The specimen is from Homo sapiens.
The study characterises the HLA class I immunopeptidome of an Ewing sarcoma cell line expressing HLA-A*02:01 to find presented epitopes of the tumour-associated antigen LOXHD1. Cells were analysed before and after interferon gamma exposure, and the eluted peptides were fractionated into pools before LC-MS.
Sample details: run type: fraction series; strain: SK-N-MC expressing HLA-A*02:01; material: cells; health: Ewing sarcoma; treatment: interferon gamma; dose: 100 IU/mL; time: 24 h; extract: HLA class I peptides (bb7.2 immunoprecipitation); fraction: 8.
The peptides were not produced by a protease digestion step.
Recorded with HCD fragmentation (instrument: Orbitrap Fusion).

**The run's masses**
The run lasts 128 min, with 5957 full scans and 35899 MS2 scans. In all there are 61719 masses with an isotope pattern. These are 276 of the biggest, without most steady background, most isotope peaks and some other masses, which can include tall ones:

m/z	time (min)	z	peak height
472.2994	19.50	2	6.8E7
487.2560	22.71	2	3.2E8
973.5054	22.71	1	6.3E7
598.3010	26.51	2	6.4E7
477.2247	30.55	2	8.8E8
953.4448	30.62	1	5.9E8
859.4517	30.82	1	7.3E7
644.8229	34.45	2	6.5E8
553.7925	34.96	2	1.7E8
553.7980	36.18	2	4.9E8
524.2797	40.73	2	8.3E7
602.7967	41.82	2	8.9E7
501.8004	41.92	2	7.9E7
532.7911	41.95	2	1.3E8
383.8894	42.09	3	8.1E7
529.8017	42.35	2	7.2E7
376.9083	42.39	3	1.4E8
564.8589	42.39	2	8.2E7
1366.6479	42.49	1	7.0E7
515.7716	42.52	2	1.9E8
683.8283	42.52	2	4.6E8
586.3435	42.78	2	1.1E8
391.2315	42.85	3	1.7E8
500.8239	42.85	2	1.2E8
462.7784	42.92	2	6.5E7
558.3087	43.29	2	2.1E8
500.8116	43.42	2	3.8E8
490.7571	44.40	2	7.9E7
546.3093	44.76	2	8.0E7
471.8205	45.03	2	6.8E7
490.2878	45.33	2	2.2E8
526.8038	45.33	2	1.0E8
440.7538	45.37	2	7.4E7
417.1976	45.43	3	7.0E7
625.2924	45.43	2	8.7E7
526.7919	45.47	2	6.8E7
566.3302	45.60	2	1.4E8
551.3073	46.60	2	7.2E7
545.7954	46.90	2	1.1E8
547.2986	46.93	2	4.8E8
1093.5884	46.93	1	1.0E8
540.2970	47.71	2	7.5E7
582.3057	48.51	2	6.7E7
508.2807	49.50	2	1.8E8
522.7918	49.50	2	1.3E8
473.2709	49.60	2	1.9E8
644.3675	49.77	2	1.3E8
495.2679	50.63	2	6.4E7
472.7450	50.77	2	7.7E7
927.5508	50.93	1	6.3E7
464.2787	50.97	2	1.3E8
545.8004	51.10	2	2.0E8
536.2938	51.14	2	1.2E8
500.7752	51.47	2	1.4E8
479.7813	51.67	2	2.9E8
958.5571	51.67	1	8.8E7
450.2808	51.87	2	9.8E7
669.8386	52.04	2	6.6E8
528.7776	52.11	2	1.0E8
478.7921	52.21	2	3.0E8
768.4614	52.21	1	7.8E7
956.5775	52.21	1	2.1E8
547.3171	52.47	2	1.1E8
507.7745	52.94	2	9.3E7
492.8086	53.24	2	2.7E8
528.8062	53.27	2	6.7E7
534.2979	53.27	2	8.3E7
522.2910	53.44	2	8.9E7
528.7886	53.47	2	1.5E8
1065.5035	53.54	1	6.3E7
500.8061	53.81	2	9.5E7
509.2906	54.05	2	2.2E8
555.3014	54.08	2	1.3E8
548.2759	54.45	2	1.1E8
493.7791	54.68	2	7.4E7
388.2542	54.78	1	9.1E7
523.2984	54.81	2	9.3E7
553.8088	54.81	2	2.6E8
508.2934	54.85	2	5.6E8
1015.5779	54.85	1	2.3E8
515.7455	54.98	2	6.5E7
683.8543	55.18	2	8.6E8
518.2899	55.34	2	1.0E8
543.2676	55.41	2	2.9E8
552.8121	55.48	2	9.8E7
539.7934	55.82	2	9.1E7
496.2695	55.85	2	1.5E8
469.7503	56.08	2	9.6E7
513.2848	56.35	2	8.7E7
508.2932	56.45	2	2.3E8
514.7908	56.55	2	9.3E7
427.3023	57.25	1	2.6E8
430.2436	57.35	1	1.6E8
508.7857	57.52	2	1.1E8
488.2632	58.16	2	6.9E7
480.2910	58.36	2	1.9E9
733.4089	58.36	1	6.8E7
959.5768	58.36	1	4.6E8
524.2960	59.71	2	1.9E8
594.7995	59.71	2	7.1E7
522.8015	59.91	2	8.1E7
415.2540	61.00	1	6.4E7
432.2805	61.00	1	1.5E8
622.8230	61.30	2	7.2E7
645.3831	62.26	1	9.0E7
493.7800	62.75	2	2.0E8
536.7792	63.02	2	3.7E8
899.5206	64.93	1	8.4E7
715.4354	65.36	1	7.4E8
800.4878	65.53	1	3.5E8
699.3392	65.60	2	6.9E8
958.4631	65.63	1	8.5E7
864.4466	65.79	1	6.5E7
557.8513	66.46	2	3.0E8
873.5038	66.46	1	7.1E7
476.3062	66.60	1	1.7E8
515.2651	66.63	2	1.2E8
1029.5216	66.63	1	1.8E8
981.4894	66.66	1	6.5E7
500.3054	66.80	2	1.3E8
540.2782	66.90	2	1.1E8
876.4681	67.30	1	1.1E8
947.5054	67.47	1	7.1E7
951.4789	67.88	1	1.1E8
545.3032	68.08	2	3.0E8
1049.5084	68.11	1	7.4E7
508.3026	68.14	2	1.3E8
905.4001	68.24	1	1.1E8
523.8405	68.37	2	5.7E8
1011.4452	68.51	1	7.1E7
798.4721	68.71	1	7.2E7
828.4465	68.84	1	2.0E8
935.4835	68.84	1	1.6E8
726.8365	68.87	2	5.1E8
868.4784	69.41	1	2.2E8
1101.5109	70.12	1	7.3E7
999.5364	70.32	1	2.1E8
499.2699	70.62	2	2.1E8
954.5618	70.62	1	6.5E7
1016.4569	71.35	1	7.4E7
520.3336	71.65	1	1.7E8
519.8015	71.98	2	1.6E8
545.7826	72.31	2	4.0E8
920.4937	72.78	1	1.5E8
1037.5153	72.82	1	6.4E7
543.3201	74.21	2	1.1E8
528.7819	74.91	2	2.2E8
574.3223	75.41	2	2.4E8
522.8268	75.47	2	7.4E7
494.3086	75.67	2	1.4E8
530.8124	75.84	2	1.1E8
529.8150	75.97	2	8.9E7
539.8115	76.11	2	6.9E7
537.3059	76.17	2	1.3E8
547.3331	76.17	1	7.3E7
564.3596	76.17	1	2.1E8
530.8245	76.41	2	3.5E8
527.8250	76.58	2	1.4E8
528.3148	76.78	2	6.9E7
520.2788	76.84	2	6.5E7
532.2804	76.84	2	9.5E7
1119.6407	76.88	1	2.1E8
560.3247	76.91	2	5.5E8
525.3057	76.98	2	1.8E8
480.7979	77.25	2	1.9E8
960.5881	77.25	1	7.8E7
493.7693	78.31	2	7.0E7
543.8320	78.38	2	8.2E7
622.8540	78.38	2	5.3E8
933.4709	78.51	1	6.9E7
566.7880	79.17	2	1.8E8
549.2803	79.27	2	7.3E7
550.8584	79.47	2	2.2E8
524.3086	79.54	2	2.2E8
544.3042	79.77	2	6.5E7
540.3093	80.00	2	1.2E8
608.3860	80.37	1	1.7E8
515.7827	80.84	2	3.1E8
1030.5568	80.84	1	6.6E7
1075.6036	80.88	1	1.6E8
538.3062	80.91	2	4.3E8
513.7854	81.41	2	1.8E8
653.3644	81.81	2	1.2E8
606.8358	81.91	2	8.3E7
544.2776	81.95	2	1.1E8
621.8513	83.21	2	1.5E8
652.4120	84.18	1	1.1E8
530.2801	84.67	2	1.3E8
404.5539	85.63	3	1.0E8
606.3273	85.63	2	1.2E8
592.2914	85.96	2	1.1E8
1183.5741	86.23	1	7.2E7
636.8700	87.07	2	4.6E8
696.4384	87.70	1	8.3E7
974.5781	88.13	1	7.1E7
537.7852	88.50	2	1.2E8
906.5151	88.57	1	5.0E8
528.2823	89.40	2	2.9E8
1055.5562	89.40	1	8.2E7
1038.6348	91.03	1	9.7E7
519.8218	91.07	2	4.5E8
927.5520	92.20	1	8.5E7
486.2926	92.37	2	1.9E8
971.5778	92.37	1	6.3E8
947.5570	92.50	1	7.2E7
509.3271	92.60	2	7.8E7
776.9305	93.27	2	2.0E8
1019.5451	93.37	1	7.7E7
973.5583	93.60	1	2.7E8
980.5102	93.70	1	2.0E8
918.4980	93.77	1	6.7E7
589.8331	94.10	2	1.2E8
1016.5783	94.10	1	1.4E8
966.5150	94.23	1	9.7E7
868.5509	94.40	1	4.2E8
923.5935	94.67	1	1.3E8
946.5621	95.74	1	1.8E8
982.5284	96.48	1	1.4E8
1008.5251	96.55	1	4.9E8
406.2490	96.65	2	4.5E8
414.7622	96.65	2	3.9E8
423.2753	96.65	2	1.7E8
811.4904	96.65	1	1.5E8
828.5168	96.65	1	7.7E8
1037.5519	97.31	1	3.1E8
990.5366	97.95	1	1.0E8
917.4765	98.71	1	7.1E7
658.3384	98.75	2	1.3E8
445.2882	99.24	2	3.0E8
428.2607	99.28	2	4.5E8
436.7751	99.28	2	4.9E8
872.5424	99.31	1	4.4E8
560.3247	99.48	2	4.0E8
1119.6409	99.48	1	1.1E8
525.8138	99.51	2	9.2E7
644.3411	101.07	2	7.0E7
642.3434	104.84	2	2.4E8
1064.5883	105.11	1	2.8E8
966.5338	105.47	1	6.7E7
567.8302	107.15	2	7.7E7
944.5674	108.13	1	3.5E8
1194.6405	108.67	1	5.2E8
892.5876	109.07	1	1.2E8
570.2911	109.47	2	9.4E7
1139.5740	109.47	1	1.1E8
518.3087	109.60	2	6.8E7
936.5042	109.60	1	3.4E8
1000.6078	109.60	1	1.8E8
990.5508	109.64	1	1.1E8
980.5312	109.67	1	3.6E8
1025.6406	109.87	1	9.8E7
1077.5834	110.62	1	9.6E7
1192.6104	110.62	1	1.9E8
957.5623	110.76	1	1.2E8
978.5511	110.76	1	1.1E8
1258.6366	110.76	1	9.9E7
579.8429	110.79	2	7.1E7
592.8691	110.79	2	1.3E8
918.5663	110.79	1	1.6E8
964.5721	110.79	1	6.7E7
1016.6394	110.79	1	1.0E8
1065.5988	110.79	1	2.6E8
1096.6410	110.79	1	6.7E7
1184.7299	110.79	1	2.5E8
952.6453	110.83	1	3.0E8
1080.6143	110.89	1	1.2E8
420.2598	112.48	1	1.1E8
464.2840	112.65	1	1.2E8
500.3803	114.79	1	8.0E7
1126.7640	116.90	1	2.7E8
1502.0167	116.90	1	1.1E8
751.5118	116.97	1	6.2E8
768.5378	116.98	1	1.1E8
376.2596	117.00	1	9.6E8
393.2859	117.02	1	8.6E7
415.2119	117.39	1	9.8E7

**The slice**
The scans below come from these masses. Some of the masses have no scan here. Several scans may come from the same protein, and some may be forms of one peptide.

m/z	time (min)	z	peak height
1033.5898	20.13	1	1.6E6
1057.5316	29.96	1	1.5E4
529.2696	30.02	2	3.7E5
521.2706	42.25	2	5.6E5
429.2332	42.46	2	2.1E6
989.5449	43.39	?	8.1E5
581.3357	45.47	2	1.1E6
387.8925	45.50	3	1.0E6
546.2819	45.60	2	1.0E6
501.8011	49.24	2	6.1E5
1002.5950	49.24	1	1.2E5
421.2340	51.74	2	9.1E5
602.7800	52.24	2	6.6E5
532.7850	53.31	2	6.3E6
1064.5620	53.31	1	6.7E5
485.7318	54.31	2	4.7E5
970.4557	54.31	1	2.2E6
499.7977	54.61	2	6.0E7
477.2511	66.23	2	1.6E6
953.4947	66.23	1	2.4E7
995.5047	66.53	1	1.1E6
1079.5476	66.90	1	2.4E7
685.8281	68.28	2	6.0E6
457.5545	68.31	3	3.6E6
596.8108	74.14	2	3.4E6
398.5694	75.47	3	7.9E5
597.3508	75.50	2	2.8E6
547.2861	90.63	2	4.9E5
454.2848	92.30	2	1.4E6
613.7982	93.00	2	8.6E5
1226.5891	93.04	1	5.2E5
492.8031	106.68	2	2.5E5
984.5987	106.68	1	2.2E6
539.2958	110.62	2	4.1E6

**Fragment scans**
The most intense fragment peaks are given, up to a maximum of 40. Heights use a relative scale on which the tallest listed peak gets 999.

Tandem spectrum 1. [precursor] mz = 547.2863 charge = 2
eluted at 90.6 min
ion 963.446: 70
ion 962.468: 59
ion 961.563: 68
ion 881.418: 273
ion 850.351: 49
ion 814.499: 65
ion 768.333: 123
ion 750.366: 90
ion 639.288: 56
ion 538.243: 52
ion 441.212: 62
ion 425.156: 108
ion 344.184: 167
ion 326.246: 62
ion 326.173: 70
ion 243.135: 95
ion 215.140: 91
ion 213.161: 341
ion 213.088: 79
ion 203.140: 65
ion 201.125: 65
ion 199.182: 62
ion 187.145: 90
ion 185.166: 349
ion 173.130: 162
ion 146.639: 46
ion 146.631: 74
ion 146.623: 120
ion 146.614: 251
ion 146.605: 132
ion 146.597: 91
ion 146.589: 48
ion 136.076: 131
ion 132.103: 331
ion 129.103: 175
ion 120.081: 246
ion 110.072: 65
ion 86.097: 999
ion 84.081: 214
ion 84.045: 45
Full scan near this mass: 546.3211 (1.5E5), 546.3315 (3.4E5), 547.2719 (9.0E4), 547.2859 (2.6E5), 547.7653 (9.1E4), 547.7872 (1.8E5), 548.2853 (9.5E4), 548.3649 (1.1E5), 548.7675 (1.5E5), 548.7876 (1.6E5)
Rank 1: VLLEM(ox)MQTL 40%; else VLLEMM(ox)QTL 40%
What each peak is under the best match: imm(E-18) = 84.045, imm(L/I) = 86.097, y1 = 132.103, a2 = 185.166, b2 = 213.161, y2-18 = 215.140, LE internal = 243.135, b3 = 326.246, y3-17 = 344.184, y5 = 639.288, y6 = 768.333, y7 = 881.418, b8 = 962.468

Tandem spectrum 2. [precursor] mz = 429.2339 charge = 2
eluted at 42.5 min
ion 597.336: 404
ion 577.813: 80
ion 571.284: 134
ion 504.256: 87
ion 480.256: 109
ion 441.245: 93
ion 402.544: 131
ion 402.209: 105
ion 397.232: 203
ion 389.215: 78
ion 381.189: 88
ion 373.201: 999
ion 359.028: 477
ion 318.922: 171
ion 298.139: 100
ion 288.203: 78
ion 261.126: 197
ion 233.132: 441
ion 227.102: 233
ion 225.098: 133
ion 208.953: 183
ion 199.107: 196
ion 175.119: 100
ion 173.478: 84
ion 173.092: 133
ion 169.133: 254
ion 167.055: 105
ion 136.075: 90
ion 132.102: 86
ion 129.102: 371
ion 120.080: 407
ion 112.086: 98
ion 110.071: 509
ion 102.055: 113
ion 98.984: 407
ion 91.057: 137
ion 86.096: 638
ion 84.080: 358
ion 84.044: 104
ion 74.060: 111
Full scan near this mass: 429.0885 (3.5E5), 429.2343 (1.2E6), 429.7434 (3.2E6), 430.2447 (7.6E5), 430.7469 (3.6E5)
Rank 1: M(ox)LGVSHVV 75%
What each peak is: imm(L/I) = 86.096, imm(H) = 110.071, a2 = 233.132, b2 = 261.126, GVSH internal = 381.189, precursor-64(2+) = 397.232, y4 = 441.245, b5 = 504.256, y6 = 597.336

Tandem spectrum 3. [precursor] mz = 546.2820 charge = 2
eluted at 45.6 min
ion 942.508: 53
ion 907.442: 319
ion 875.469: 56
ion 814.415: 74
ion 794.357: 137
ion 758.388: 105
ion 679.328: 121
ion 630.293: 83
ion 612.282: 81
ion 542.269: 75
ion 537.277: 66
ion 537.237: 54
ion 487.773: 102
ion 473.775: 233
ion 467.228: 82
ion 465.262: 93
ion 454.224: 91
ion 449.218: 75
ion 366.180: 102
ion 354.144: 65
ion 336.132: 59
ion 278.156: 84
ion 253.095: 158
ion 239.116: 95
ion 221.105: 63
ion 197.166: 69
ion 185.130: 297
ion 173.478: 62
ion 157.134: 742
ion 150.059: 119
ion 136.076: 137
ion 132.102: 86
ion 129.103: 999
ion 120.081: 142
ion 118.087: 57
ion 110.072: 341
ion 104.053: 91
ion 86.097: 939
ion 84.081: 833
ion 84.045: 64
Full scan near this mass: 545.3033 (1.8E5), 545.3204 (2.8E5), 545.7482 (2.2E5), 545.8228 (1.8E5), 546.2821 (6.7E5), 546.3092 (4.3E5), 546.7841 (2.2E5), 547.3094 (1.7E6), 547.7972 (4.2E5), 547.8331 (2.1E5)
Rank 1: AILDHTYKM 99%
What each peak is: imm(K-17) = 84.081, imm(L/I) = 86.097, imm(M) = 104.053, imm(H) = 110.072, imm(Y) = 136.076, y1 = 150.059, a2 = 157.134, b2 = 185.130, HT-18 internal = 221.105, HT internal = 239.116, DH internal = 253.095, y2 = 278.156, DHT-18 internal = 336.132, DHT internal = 354.144, LDH internal = 366.180, y7(2+) = 454.224, LDHT internal = 467.228, precursor-18(2+) = 537.277, y4 = 542.269, y5 = 679.328, y6 = 794.357, b7 = 814.415, y7 = 907.442, b8 = 942.508

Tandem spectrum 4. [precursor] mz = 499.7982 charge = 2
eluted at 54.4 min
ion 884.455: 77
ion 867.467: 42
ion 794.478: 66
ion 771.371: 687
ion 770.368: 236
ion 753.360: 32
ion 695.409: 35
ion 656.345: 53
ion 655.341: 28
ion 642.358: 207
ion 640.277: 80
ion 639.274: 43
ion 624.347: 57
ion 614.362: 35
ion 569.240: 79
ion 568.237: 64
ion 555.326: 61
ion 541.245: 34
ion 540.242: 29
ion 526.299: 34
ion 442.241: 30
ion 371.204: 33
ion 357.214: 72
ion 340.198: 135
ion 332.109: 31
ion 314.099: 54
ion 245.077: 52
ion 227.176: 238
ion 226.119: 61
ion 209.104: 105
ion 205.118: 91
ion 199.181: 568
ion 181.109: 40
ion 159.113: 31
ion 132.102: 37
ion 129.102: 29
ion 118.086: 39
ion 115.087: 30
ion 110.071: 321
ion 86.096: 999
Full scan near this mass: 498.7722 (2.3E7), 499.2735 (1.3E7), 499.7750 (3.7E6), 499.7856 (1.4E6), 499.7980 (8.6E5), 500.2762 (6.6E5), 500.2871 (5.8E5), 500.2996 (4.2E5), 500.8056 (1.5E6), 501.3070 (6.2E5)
Rank 1: no reliable match

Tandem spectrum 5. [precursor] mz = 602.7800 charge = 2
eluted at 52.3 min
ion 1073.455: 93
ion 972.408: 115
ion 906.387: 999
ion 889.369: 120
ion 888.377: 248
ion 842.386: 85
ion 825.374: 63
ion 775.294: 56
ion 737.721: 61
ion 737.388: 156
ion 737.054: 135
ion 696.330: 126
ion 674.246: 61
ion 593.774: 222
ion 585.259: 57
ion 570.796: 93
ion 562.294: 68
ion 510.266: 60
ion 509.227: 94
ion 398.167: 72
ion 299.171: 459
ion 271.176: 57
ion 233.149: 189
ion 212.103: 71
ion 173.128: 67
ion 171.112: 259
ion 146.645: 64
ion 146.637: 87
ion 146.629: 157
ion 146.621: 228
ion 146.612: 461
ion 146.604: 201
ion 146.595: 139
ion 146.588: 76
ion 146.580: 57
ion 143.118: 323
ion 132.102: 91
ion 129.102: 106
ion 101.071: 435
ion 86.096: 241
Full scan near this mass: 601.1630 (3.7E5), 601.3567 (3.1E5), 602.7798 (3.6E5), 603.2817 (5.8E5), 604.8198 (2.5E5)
Rank 1: GLQPNGEEM(ox)TL 99%
What each peak is: imm(L/I) = 86.096, imm(Q) = 101.071, y1 = 132.102, a2 = 143.118, b2 = 171.112, PN internal = 212.103, y2 = 233.149, a3 = 271.176, b3 = 299.171, PNGE internal = 398.167, y4 = 509.227, b5 = 510.266, precursor-18(2+) = 593.774, PNGEEM(ox) internal = 674.246, b7 = 696.330, b8 = 825.374, y8-64 = 842.386, y8-18 = 888.377, y8 = 906.387, b9 = 972.408, b10 = 1073.455

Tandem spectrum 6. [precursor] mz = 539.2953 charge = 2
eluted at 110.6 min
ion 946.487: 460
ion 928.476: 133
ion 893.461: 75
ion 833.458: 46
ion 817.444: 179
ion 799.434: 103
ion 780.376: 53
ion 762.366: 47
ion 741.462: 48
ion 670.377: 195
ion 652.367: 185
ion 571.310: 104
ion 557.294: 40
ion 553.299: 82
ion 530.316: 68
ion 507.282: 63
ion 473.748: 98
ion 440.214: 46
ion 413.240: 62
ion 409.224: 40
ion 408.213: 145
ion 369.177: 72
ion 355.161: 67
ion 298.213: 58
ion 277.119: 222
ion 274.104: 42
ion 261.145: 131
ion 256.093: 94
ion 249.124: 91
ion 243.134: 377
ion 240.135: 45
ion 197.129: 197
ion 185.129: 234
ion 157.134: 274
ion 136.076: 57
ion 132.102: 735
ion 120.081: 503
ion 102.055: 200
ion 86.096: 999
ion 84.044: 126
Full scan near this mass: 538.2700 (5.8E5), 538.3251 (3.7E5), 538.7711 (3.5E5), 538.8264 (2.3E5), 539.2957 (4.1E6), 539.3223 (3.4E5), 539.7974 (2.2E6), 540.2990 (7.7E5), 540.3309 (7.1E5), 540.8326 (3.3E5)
Rank 1: ALLDGTVFEI 99%
What each peak is: imm(E-18) = 84.044, imm(L/I) = 86.096, imm(E) = 102.055, imm(F) = 120.081, y1 = 132.102, a2 = 157.134, b2 = 185.129, y2-18 = 243.134, FE-28 internal = 249.124, DGT-18 internal = 256.093, y2 = 261.145, DGT internal = 274.104, FE internal = 277.119, b3 = 298.213, y3 = 408.213, b4 = 413.240, y4 = 507.282, b6-18 = 553.299, b6 = 571.310, b7-18 = 652.367, b7 = 670.377, y7-18 = 762.366, y7 = 780.376, b8-18 = 799.434, b8 = 817.444, y8 = 893.461, b9-18 = 928.476, b9 = 946.487

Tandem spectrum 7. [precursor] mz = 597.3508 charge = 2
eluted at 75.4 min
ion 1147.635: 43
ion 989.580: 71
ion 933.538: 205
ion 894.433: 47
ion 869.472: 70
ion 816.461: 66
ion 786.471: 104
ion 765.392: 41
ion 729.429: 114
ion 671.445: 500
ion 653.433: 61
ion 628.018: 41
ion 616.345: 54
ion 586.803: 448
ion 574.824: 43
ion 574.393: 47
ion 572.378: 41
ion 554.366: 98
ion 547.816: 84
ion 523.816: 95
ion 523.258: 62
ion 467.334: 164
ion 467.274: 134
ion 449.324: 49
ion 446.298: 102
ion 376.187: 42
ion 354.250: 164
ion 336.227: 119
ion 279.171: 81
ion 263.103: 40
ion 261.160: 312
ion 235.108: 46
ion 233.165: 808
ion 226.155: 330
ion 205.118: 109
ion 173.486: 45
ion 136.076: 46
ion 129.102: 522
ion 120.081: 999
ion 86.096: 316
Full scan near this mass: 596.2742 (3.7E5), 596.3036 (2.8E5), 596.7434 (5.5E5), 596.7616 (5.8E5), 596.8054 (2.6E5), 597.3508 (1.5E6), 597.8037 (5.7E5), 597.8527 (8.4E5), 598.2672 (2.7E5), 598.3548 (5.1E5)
Rank 1: FLFDPKKLSV 99%
What each peak is: imm(L/I) = 86.096, imm(F) = 120.081, y2 = 205.118, PK internal = 226.155, a2 = 233.165, FD-28 internal = 235.108, b2 = 261.160, FD internal = 263.103, y6(2+) = 336.227, PKK internal = 354.250, LFD internal = 376.187, y4 = 446.298, y8(2+) = 467.274, PKKL internal = 467.334, b4 = 523.258, y9(2+) = 523.816, PKKLS internal = 554.366, y5 = 574.393, y6-18 = 653.433, y6 = 671.445, y7 = 786.471, y8 = 933.538, b8 = 989.580

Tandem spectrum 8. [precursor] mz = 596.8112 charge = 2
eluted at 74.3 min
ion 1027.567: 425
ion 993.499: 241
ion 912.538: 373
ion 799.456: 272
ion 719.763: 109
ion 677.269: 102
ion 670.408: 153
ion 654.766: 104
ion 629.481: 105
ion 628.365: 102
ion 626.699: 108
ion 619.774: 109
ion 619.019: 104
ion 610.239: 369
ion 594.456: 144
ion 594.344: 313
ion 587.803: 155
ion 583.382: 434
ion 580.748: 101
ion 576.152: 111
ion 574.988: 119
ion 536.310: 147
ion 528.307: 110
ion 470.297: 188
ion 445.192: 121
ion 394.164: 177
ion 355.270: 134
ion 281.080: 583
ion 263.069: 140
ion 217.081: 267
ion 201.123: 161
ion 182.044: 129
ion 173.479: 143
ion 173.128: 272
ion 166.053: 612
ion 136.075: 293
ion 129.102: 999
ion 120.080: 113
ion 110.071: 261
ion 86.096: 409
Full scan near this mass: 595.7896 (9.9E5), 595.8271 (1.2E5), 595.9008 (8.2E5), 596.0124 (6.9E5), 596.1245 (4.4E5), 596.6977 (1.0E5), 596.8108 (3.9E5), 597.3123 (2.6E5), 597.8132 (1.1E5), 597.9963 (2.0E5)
Rank 1: KLLDISELDM(ox) 99%
What each peak is: imm(L/I) = 86.096, y1 = 166.053, IS-28 internal = 173.128, IS internal = 201.123, y2-64 = 217.081, y2-18 = 263.069, y2 = 281.080, b3 = 355.270, y3 = 394.164, DISE internal = 445.192, b4 = 470.297, b5 = 583.382, precursor-18(2+) = 587.803, y5 = 610.239, b6 = 670.408, b7 = 799.456, b8 = 912.538, b9 = 1027.567

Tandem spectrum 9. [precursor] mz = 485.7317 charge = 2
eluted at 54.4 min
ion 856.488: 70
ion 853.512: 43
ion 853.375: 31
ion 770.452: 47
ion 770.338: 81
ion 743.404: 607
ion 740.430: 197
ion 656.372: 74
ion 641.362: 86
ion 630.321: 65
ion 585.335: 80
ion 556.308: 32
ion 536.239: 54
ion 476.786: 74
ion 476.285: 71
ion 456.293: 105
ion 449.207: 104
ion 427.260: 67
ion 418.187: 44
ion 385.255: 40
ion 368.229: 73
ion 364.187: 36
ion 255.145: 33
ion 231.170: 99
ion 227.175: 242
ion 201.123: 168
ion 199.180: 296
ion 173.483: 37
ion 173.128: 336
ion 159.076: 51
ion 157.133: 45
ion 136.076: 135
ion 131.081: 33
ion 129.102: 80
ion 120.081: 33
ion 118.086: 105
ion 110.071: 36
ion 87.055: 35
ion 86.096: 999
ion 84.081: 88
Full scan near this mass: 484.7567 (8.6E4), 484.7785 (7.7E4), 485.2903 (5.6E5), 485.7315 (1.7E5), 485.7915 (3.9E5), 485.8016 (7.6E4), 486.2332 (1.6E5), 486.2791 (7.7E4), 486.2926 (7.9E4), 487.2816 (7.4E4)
Rank 1: SLYASPSM(ox)V 99%
What each peak is: imm(L/I) = 86.096, y1 = 118.086, AS-28 internal = 131.081, imm(Y) = 136.076, AS internal = 159.076, a2 = 173.128, b2 = 201.123, b3 = 364.187, y4 = 449.207, y5 = 536.239, y7 = 770.338, b8 = 853.375

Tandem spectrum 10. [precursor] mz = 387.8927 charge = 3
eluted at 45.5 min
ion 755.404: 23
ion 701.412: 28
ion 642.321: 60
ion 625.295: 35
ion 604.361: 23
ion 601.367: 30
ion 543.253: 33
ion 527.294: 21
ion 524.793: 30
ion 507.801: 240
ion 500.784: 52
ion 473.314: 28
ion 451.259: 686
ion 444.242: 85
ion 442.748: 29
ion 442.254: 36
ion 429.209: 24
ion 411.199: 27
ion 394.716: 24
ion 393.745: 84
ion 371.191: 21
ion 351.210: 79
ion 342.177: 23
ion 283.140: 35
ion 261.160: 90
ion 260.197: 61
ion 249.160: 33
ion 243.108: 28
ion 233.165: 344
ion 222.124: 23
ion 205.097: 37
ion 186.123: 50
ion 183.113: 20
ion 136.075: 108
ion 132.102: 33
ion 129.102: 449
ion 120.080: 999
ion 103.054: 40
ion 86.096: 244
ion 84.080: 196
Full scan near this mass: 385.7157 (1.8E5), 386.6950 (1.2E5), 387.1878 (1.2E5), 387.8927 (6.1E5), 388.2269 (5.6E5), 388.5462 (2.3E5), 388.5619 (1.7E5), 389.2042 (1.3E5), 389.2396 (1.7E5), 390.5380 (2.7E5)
Rank 1: FLDGKQNVKL 99%
What each peak is: imm(K-17) = 84.080, imm(L/I) = 86.096, imm(F) = 120.080, y1 = 132.102, GK internal = 186.123, a2 = 233.165, QN internal = 243.108, y2 = 260.197, b2 = 261.160, QNV internal = 342.177, y7(2+) = 393.745, DGKQ internal = 429.209, y8-18(2+) = 442.254, y8-17(2+) = 442.748, y8(2+) = 451.259, y9(2+) = 507.801, y5 = 601.367

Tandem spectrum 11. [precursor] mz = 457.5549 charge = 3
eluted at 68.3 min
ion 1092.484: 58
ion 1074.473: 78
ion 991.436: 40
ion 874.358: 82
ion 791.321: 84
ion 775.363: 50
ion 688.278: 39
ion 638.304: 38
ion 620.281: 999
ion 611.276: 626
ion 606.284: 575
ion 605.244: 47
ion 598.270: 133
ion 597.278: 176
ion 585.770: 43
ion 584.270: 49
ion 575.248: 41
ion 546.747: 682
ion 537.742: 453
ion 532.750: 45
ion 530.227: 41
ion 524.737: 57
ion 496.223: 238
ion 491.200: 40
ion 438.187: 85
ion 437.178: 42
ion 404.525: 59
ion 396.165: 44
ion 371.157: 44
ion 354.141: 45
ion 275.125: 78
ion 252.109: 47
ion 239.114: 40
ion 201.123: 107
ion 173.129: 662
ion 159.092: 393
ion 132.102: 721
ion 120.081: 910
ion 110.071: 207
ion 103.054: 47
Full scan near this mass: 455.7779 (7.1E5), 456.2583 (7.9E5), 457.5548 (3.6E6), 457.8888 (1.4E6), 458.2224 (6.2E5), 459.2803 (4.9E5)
Rank 1: SLWNHHTDTFL 99%
What each peak is: imm(H) = 110.071, imm(F) = 120.081, y1 = 132.102, imm(W) = 159.092, a2 = 173.129, b2 = 201.123, HT internal = 239.114, NH internal = 252.109, HH internal = 275.125, HTD internal = 354.141, WNH internal = 438.187, HHTD internal = 491.200, b8(2+) = 496.223, b9-18(2+) = 537.742, b9(2+) = 546.747, WNHH internal = 575.248, y9(2+) = 585.770, b10-18(2+) = 611.276, b10(2+) = 620.281, b5 = 638.304, b6 = 775.363, b8 = 991.436, b9-18 = 1074.473, b9 = 1092.484

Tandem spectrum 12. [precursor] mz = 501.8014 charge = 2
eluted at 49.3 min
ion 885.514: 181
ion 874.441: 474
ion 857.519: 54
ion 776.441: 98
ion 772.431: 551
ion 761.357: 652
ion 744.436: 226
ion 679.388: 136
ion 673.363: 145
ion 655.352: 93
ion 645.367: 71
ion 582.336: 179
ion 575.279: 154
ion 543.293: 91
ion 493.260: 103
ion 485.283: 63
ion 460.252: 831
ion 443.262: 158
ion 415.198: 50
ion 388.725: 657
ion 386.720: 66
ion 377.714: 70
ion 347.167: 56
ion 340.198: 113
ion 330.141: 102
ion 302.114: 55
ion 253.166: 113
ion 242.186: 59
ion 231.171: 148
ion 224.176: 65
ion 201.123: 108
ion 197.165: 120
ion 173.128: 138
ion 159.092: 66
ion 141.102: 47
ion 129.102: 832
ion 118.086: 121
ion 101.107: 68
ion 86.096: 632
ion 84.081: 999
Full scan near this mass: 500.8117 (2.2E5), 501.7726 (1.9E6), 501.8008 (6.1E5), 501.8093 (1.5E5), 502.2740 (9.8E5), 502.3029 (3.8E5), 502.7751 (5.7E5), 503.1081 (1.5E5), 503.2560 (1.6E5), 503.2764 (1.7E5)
Rank 1: RLQTSSVLV 90%
What each peak is: imm(L/I) = 86.096, y1 = 118.086, y2 = 231.171, b2-17 = 253.166, b7-18(2+) = 377.714, b7(2+) = 386.720, b8(2+) = 443.262, a6 = 645.367, b6-18 = 655.352, b6 = 673.363, a7 = 744.436, b7 = 772.431, a8 = 857.519, b8 = 885.514

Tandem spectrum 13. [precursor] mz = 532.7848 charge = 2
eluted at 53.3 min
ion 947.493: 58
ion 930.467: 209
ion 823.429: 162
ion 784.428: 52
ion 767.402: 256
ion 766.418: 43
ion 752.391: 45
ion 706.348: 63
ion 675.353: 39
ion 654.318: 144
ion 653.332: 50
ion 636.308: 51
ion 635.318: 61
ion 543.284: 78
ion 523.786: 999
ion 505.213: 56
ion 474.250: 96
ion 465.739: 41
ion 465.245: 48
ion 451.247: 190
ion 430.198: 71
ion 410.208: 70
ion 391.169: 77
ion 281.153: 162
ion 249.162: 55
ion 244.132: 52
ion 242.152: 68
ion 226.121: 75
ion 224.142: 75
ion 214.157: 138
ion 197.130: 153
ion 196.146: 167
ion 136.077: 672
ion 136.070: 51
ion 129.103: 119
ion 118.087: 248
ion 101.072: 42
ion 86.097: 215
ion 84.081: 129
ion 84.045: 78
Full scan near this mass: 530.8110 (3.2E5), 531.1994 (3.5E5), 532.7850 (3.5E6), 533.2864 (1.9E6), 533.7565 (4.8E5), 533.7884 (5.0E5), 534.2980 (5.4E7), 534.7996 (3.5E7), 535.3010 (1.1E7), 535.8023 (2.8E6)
Rank 1: QLADKDLYV 99%
What each peak is: imm(Q-17) = 84.045, imm(K-17) = 84.081, imm(L/I) = 86.097, a1 = 101.072, y1 = 118.087, imm(Y) = 136.077, a2 = 214.157, b2-18 = 224.142, b2 = 242.152, DK internal = 244.132, y2 = 281.153, b4-18 = 410.208, ADKD internal = 430.198, b8-18(2+) = 465.245, b8-17(2+) = 465.739, b8(2+) = 474.250, precursor-18(2+) = 523.786, b6-18 = 653.332, b6-17 = 654.318, y6 = 752.391, b7-18 = 766.418, b7-17 = 767.402, b7 = 784.428, y7 = 823.429, b8-17 = 930.467, b8 = 947.493

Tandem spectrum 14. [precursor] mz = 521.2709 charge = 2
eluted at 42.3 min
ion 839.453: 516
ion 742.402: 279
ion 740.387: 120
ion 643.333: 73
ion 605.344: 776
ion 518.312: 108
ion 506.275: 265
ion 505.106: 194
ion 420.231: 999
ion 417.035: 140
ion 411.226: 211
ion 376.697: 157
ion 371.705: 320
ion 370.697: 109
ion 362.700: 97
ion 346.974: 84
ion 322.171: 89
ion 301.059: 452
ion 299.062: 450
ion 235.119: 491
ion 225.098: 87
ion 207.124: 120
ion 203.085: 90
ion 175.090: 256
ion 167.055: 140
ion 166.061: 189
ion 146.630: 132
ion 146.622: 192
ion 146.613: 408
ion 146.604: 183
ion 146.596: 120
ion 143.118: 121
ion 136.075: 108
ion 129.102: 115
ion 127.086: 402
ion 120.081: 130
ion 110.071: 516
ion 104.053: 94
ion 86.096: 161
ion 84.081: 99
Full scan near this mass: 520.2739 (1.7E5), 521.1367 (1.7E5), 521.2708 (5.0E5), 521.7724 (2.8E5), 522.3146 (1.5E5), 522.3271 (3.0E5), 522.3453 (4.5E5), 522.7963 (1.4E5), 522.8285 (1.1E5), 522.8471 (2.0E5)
Rank 1: AMPHSIMRV 99%
What each peak is: imm(L/I) = 86.096, imm(M) = 104.053, imm(H) = 110.071, a2 = 175.090, b2 = 203.085, PH-28 internal = 207.124, HS internal = 225.098, PH internal = 235.119, y6-18(2+) = 362.700, y6(2+) = 371.705, y7-18(2+) = 411.226, y7(2+) = 420.231, y4 = 518.312, y5 = 605.344, y6 = 742.402, y7 = 839.453

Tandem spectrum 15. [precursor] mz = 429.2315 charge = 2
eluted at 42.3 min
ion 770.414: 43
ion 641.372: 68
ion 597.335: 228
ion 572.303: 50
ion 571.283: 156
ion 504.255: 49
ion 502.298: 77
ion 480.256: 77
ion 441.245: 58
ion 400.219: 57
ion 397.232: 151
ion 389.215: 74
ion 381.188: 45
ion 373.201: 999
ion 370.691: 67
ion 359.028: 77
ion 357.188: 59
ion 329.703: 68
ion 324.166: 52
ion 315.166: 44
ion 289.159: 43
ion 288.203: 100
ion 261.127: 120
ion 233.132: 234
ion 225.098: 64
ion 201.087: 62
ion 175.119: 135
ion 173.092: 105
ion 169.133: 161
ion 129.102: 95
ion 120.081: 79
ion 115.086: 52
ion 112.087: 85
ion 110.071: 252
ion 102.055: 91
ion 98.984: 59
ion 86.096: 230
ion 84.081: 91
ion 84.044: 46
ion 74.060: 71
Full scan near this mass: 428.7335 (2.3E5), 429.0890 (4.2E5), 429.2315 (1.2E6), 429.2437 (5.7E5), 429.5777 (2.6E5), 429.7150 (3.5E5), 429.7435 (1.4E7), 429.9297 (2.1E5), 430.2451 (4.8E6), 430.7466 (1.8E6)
Rank 1: M(ox)LGVSHVV 99%
What each peak is: imm(L/I) = 86.096, imm(H) = 110.071, a2 = 233.132, b2 = 261.127, VSH internal = 324.166, b7(2+) = 370.691, GVSH internal = 381.188, precursor-64(2+) = 397.232, y4 = 441.245, y6 = 597.335

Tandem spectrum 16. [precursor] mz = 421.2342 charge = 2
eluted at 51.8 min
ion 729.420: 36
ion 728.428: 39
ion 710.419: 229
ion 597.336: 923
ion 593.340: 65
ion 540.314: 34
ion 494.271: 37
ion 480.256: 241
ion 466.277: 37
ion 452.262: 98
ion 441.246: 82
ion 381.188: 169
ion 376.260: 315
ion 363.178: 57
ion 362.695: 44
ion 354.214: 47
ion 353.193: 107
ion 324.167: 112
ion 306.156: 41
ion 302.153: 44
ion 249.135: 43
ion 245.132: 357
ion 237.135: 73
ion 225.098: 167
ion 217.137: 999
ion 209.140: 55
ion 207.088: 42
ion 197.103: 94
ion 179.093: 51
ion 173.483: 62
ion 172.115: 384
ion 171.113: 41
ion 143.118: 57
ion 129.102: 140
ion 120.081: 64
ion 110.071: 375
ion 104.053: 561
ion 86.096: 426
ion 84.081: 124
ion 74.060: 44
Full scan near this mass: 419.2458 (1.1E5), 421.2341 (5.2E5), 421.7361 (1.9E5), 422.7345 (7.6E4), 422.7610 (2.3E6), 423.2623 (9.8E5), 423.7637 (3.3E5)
Against scan 15, the neutral mass is about 15.99 Da lighter. Recurring here: that scan's y4 and y6. Moved by the same mass, divided by the ion's charge: that scan's b2 to 245.132, b7(2+) to 362.695.
Rank 1: MLGVSHVV 99%
What each peak is: imm(L/I) = 86.096, imm(M) = 104.053, imm(H) = 110.071, LG-28 internal = 143.118, LG internal = 171.113, SH-28 internal = 197.103, SH-18 internal = 207.088, HV-28 internal = 209.140, a2 = 217.137, SH internal = 225.098, HV internal = 237.135, b2 = 245.132, b3 = 302.153, VSH-18 internal = 306.156, VSH internal = 324.167, y3 = 354.214, b7(2+) = 362.695, GVSH internal = 381.188, y4 = 441.246, y5 = 540.314, y6 = 597.336, y7 = 710.419

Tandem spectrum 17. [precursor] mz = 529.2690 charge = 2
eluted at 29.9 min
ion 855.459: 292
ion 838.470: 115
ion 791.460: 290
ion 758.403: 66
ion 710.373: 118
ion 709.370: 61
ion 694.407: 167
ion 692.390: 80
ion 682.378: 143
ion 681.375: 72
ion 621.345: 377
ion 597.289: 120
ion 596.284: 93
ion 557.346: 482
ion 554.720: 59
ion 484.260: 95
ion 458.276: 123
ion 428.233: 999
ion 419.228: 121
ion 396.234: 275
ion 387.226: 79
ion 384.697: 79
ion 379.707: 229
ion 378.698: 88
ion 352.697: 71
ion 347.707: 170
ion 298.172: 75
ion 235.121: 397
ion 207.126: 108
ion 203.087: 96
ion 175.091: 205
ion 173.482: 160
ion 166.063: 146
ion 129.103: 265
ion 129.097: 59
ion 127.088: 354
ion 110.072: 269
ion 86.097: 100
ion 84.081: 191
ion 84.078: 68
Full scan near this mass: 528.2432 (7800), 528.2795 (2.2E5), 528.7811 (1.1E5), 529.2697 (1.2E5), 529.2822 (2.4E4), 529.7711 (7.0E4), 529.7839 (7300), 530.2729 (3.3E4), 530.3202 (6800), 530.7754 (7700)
Compared with scan 14, this peptide measures about 16.00 Da heavier. Recurring here: that scan's b2. Shifted by that mass, divided by the ion's charge: that scan's y5 to 621.345, y6 to 758.403, y6(2+) to 379.707, y7 to 855.459, y7(2+) to 428.233.
Rank 1: AMPHSIM(ox)RV 90%
What each peak is: imm(L/I) = 86.097, imm(H) = 110.072, a2 = 175.091, b2 = 203.087, y6-64(2+) = 347.707, y6(2+) = 379.707, y7-64(2+) = 396.234, y7-18(2+) = 419.228, y7(2+) = 428.233, y5-64 = 557.346, y5 = 621.345, y6-64 = 694.407, y6 = 758.403, y7-64 = 791.460, y7 = 855.459

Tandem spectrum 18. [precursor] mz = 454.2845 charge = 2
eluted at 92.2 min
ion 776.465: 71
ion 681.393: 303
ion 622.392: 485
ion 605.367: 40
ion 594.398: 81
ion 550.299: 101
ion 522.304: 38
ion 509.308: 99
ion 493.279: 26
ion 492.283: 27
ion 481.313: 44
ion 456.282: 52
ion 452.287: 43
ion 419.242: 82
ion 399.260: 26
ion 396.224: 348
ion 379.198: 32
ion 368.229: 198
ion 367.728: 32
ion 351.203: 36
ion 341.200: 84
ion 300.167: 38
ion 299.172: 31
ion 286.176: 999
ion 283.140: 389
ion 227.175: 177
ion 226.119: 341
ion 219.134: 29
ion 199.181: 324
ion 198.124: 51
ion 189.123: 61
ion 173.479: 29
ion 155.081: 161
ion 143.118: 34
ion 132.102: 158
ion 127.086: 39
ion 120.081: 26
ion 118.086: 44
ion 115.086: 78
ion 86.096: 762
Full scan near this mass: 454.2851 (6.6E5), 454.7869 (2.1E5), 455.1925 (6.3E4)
Rank 1: LLPQGLPGL 99%
What each peak is: imm(L/I) = 86.096, PG-28 internal = 127.086, y1 = 132.102, PG internal = 155.081, y2 = 189.123, PQ-28 internal = 198.124, a2 = 199.181, PQ internal = 226.119, b2 = 227.175, PQG internal = 283.140, y3 = 286.176, QGL internal = 299.172, LPQG internal = 396.224, y4 = 399.260, b4 = 452.287, y5 = 456.282, a5 = 481.313, b5-17 = 492.283, PQGLP internal = 493.279, b5 = 509.308, PQGLPG internal = 550.299, a6 = 594.398, b6-17 = 605.367, b6 = 622.392, y7 = 681.393, b8 = 776.465

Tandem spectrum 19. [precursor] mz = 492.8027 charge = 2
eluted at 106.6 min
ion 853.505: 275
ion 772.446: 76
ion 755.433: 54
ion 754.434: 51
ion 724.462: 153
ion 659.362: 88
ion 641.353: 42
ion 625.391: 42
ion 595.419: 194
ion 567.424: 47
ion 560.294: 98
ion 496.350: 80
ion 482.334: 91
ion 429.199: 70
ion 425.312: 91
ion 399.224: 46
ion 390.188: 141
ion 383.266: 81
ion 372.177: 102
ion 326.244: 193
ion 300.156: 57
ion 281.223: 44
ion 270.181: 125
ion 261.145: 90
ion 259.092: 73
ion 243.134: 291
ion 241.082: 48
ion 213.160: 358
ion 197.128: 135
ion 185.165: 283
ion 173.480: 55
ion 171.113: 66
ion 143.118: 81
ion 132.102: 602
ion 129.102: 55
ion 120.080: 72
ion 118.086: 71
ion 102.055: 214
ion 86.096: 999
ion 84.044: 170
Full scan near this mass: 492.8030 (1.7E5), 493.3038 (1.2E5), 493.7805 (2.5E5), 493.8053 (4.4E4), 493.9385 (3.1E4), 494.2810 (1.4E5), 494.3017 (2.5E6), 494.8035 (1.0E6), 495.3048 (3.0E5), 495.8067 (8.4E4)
Rank 1: VLLVGLEEL 99%
What each peak is: imm(E-18) = 84.044, imm(L/I) = 86.096, imm(E) = 102.055, y1 = 132.102, GL-28 internal = 143.118, GL internal = 171.113, a2 = 185.165, b2 = 213.160, EE-18 internal = 241.082, y2-18 = 243.134, EE internal = 259.092, y2 = 261.145, LVG internal = 270.181, GLE internal = 300.156, b3 = 326.244, y3-18 = 372.177, LLVG internal = 383.266, y3 = 390.188, VGLE internal = 399.224, b4 = 425.312, GLEE internal = 429.199, b5 = 482.334, y5 = 560.294, a6 = 567.424, b6 = 595.419, y6-18 = 641.353, y6 = 659.362, b7 = 724.462, y7-18 = 754.434, y7 = 772.446, b8 = 853.505

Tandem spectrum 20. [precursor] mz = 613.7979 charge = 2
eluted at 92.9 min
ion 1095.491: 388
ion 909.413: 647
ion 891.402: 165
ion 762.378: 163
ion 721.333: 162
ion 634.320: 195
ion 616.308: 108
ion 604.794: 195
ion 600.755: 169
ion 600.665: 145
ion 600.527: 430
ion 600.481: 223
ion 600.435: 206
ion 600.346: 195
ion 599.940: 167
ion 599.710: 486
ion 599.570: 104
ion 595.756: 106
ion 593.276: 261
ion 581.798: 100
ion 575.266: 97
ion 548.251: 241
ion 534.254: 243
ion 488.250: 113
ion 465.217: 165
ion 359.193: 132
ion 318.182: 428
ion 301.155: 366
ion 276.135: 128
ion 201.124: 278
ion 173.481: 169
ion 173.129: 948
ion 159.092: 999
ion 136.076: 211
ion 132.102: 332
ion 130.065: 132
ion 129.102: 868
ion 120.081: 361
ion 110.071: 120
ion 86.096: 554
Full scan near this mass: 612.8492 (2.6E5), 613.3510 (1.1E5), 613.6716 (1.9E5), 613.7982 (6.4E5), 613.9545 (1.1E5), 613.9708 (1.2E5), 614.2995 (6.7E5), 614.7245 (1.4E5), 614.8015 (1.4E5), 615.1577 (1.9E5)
Rank 1: SLGTFQQM(ox)WI 99%
What each peak is: imm(L/I) = 86.096, imm(F) = 120.081, y1 = 132.102, imm(W) = 159.092, a2 = 173.129, b2 = 201.124, FQ internal = 276.135, y2 = 318.182, b4 = 359.193, y3 = 465.217, b5-18 = 488.250, y4-18 = 575.266, precursor-64(2+) = 581.798, y4 = 593.276, precursor-18(2+) = 604.794, b6-18 = 616.308, b6 = 634.320, y5 = 721.333, b7 = 762.378, b8-18 = 891.402, b8 = 909.413, b9 = 1095.491

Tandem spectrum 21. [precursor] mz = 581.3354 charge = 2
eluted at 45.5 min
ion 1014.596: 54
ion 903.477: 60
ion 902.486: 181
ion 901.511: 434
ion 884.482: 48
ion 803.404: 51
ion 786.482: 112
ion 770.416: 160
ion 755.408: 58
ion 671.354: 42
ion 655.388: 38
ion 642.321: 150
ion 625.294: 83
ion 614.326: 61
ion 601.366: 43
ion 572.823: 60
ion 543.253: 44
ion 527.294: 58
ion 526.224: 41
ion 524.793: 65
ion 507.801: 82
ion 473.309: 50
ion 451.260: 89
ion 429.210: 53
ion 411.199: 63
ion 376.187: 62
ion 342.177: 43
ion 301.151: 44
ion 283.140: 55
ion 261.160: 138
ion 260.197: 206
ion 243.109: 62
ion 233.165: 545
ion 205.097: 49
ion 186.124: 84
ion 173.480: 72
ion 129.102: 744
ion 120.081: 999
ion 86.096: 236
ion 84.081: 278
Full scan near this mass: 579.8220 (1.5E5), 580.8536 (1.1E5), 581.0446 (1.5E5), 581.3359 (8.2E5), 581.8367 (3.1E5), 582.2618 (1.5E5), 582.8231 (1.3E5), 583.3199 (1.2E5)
The same neutral mass as scan 10, at another charge and at about the same time. The peaks in common include that scan's b2, y2, y5, y8(2+) and y9(2+).
Rank 1: FLDGKQNVKL 99%
What each peak is: imm(K-17) = 84.081, imm(L/I) = 86.096, imm(F) = 120.081, GK internal = 186.124, a2 = 233.165, QN internal = 243.109, y2 = 260.197, b2 = 261.160, DGK internal = 301.151, QNV internal = 342.177, b3 = 376.187, DGKQ internal = 429.210, y8(2+) = 451.260, y4 = 473.309, y9(2+) = 507.801, precursor-17(2+) = 572.823, y5 = 601.366, b6-18 = 671.354, y7 = 786.482, b7 = 803.404, y8-17 = 884.482, y8 = 901.511, y9 = 1014.596

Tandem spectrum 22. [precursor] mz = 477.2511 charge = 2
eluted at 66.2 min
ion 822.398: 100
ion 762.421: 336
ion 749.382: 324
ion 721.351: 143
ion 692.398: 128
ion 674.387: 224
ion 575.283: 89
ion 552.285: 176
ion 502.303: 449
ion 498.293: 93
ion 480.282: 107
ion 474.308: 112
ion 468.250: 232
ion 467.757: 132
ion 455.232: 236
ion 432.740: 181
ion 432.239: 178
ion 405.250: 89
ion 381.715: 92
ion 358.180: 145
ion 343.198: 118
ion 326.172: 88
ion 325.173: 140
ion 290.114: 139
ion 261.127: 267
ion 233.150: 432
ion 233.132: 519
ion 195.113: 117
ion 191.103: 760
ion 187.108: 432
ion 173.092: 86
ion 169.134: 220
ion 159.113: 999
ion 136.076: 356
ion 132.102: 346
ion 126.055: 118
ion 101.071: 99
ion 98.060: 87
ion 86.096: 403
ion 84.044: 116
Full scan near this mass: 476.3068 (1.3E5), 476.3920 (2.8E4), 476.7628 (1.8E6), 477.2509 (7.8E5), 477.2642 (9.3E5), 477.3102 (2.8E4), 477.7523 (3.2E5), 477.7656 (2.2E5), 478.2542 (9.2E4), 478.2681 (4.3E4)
Rank 1: SVGSYVQTL 90%
What each peak is: imm(Q-17) = 84.044, imm(L/I) = 86.096, imm(Q) = 101.071, y1 = 132.102, imm(Y) = 136.076, a2 = 159.113, b2 = 187.108, y2 = 233.150, y3-18 = 343.198, precursor-18(2+) = 468.250, b6-18 = 575.283, b7 = 721.351, y7-18 = 749.382, b8 = 822.398
Probably co-isolated: M(ox)LPPPPLTA, 2+, precursor 476.76. Ions: y2 = 191.103, b2 = 261.127, b3 = 358.180, b4 = 455.232, y5 = 498.293, b5 = 552.285, y7 = 692.398, b7 = 762.421

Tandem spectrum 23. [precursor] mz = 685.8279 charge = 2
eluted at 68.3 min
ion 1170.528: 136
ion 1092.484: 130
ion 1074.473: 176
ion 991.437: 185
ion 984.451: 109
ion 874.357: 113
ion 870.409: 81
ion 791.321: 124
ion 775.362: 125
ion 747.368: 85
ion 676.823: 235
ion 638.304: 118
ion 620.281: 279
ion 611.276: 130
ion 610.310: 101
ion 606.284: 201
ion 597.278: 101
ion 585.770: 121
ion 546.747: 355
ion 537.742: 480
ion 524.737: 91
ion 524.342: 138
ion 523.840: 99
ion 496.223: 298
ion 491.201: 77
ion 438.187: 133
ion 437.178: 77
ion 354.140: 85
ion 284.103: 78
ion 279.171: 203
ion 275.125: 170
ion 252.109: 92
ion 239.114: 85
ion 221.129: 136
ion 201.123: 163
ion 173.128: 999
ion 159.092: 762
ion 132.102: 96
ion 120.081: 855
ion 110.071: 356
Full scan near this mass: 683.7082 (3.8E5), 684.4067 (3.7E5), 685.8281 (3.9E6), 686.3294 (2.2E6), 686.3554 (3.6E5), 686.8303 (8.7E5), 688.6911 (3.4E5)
The same neutral mass as scan 11, in a different charge state and at about the same time. Recurring here: scan 11's b6, b8, b8(2+), b9, b9(2+), b10(2+), y1 and y9(2+).
Rank 1: SLWNHHTDTFL 99%
What each peak is: imm(H) = 110.071, imm(F) = 120.081, y1 = 132.102, imm(W) = 159.092, a2 = 173.128, b2 = 201.123, HT internal = 239.114, NH internal = 252.109, HH internal = 275.125, y2 = 279.171, HTD internal = 354.140, WNH internal = 438.187, HHTD internal = 491.201, b8(2+) = 496.223, b9-18(2+) = 537.742, b9(2+) = 546.747, y9(2+) = 585.770, a5 = 610.310, b10-18(2+) = 611.276, b10(2+) = 620.281, b5 = 638.304, precursor-18(2+) = 676.823, a6 = 747.368, b6 = 775.362, y7 = 870.409, y8 = 984.451, b8 = 991.437, b9-18 = 1074.473, b9 = 1092.484, y9 = 1170.528

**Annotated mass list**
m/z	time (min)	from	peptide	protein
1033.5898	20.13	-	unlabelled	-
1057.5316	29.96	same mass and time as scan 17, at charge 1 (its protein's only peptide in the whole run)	AMPHSIM(ox)RV	ACTR1B (rests on one peptide)
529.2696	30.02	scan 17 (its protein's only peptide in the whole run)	AMPHSIM(ox)RV	ACTR1B (rests on one peptide)
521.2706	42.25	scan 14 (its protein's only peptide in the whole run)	AMPHSIMRV	ACTR1B (rests on one peptide)
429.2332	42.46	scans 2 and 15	M(ox)LGVSHVV	ACTL6A
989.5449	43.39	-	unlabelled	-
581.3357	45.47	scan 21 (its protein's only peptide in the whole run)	FLDGKQNVKL	NEK2 (rests on one peptide)
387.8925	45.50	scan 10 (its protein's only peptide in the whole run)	FLDGKQNVKL	NEK2 (rests on one peptide)
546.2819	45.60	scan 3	AILDHTYKM	ACTL6A
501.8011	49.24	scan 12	RLQTSSVLV	UBA1
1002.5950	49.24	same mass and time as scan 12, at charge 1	RLQTSSVLV	UBA1
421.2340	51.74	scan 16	MLGVSHVV	ACTL6A
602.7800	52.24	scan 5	GLQPNGEEM(ox)TL	UBA1
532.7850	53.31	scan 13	QLADKDLYV	ODF2
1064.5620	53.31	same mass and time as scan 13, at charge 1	QLADKDLYV	ODF2
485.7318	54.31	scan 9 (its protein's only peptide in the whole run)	SLYASPSM(ox)V	ERN1 (rests on one peptide)
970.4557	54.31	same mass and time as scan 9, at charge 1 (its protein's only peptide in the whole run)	SLYASPSM(ox)V	ERN1 (rests on one peptide)
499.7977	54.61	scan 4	unlabelled	-
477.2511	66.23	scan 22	SVGSYVQTL	TAP2
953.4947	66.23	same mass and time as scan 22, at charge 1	SVGSYVQTL	TAP2
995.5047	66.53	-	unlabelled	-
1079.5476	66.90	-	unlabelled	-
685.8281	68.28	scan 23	SLWNHHTDTFL	IPO11
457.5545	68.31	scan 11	SLWNHHTDTFL	IPO11
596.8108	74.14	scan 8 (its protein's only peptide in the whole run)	KLLDISELDM(ox)	NELFA (rests on one peptide)
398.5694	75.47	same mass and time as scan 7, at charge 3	FLFDPKKLSV	DIAPH1
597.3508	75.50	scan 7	FLFDPKKLSV	DIAPH1
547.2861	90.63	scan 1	VLLEM(ox)MQTL (only a guess)	IPO11, if the peptide is right
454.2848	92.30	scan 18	LLPQGLPGL	TAP2
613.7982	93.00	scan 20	SLGTFQQM(ox)WI	ACTL6A (or a close relative)
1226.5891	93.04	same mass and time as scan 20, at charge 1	SLGTFQQM(ox)WI	ACTL6A (or a close relative)
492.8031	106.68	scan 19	VLLVGLEEL	FUZ
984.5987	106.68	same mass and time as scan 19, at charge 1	VLLVGLEEL	FUZ
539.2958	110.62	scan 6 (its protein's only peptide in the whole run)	ALLDGTVFEI	DGCR6L (or a close relative) (rests on one peptide)

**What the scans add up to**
- Scans 3, 15, 16 and 20: 3 peptides of Actin-like protein 6A (ACTL6A, O96019). These scans cover residues 101-109, 322-329 and 402-411 of its 429 residues. 1 of the peptides could also come from a close relative. Scan 2 may belong here too.
- Scans 5 and 12: 2 peptides of Ubiquitin-like modifier-activating enzyme 1 (UBA1, P22314). These scans cover residues 69-77 and 962-972 of its 1058 residues.
- Scans 18 and 22: 2 peptides of Antigen peptide transporter 2 (TAP2, Q03519). These scans cover residues 30-38 and 418-426 of its 686 residues.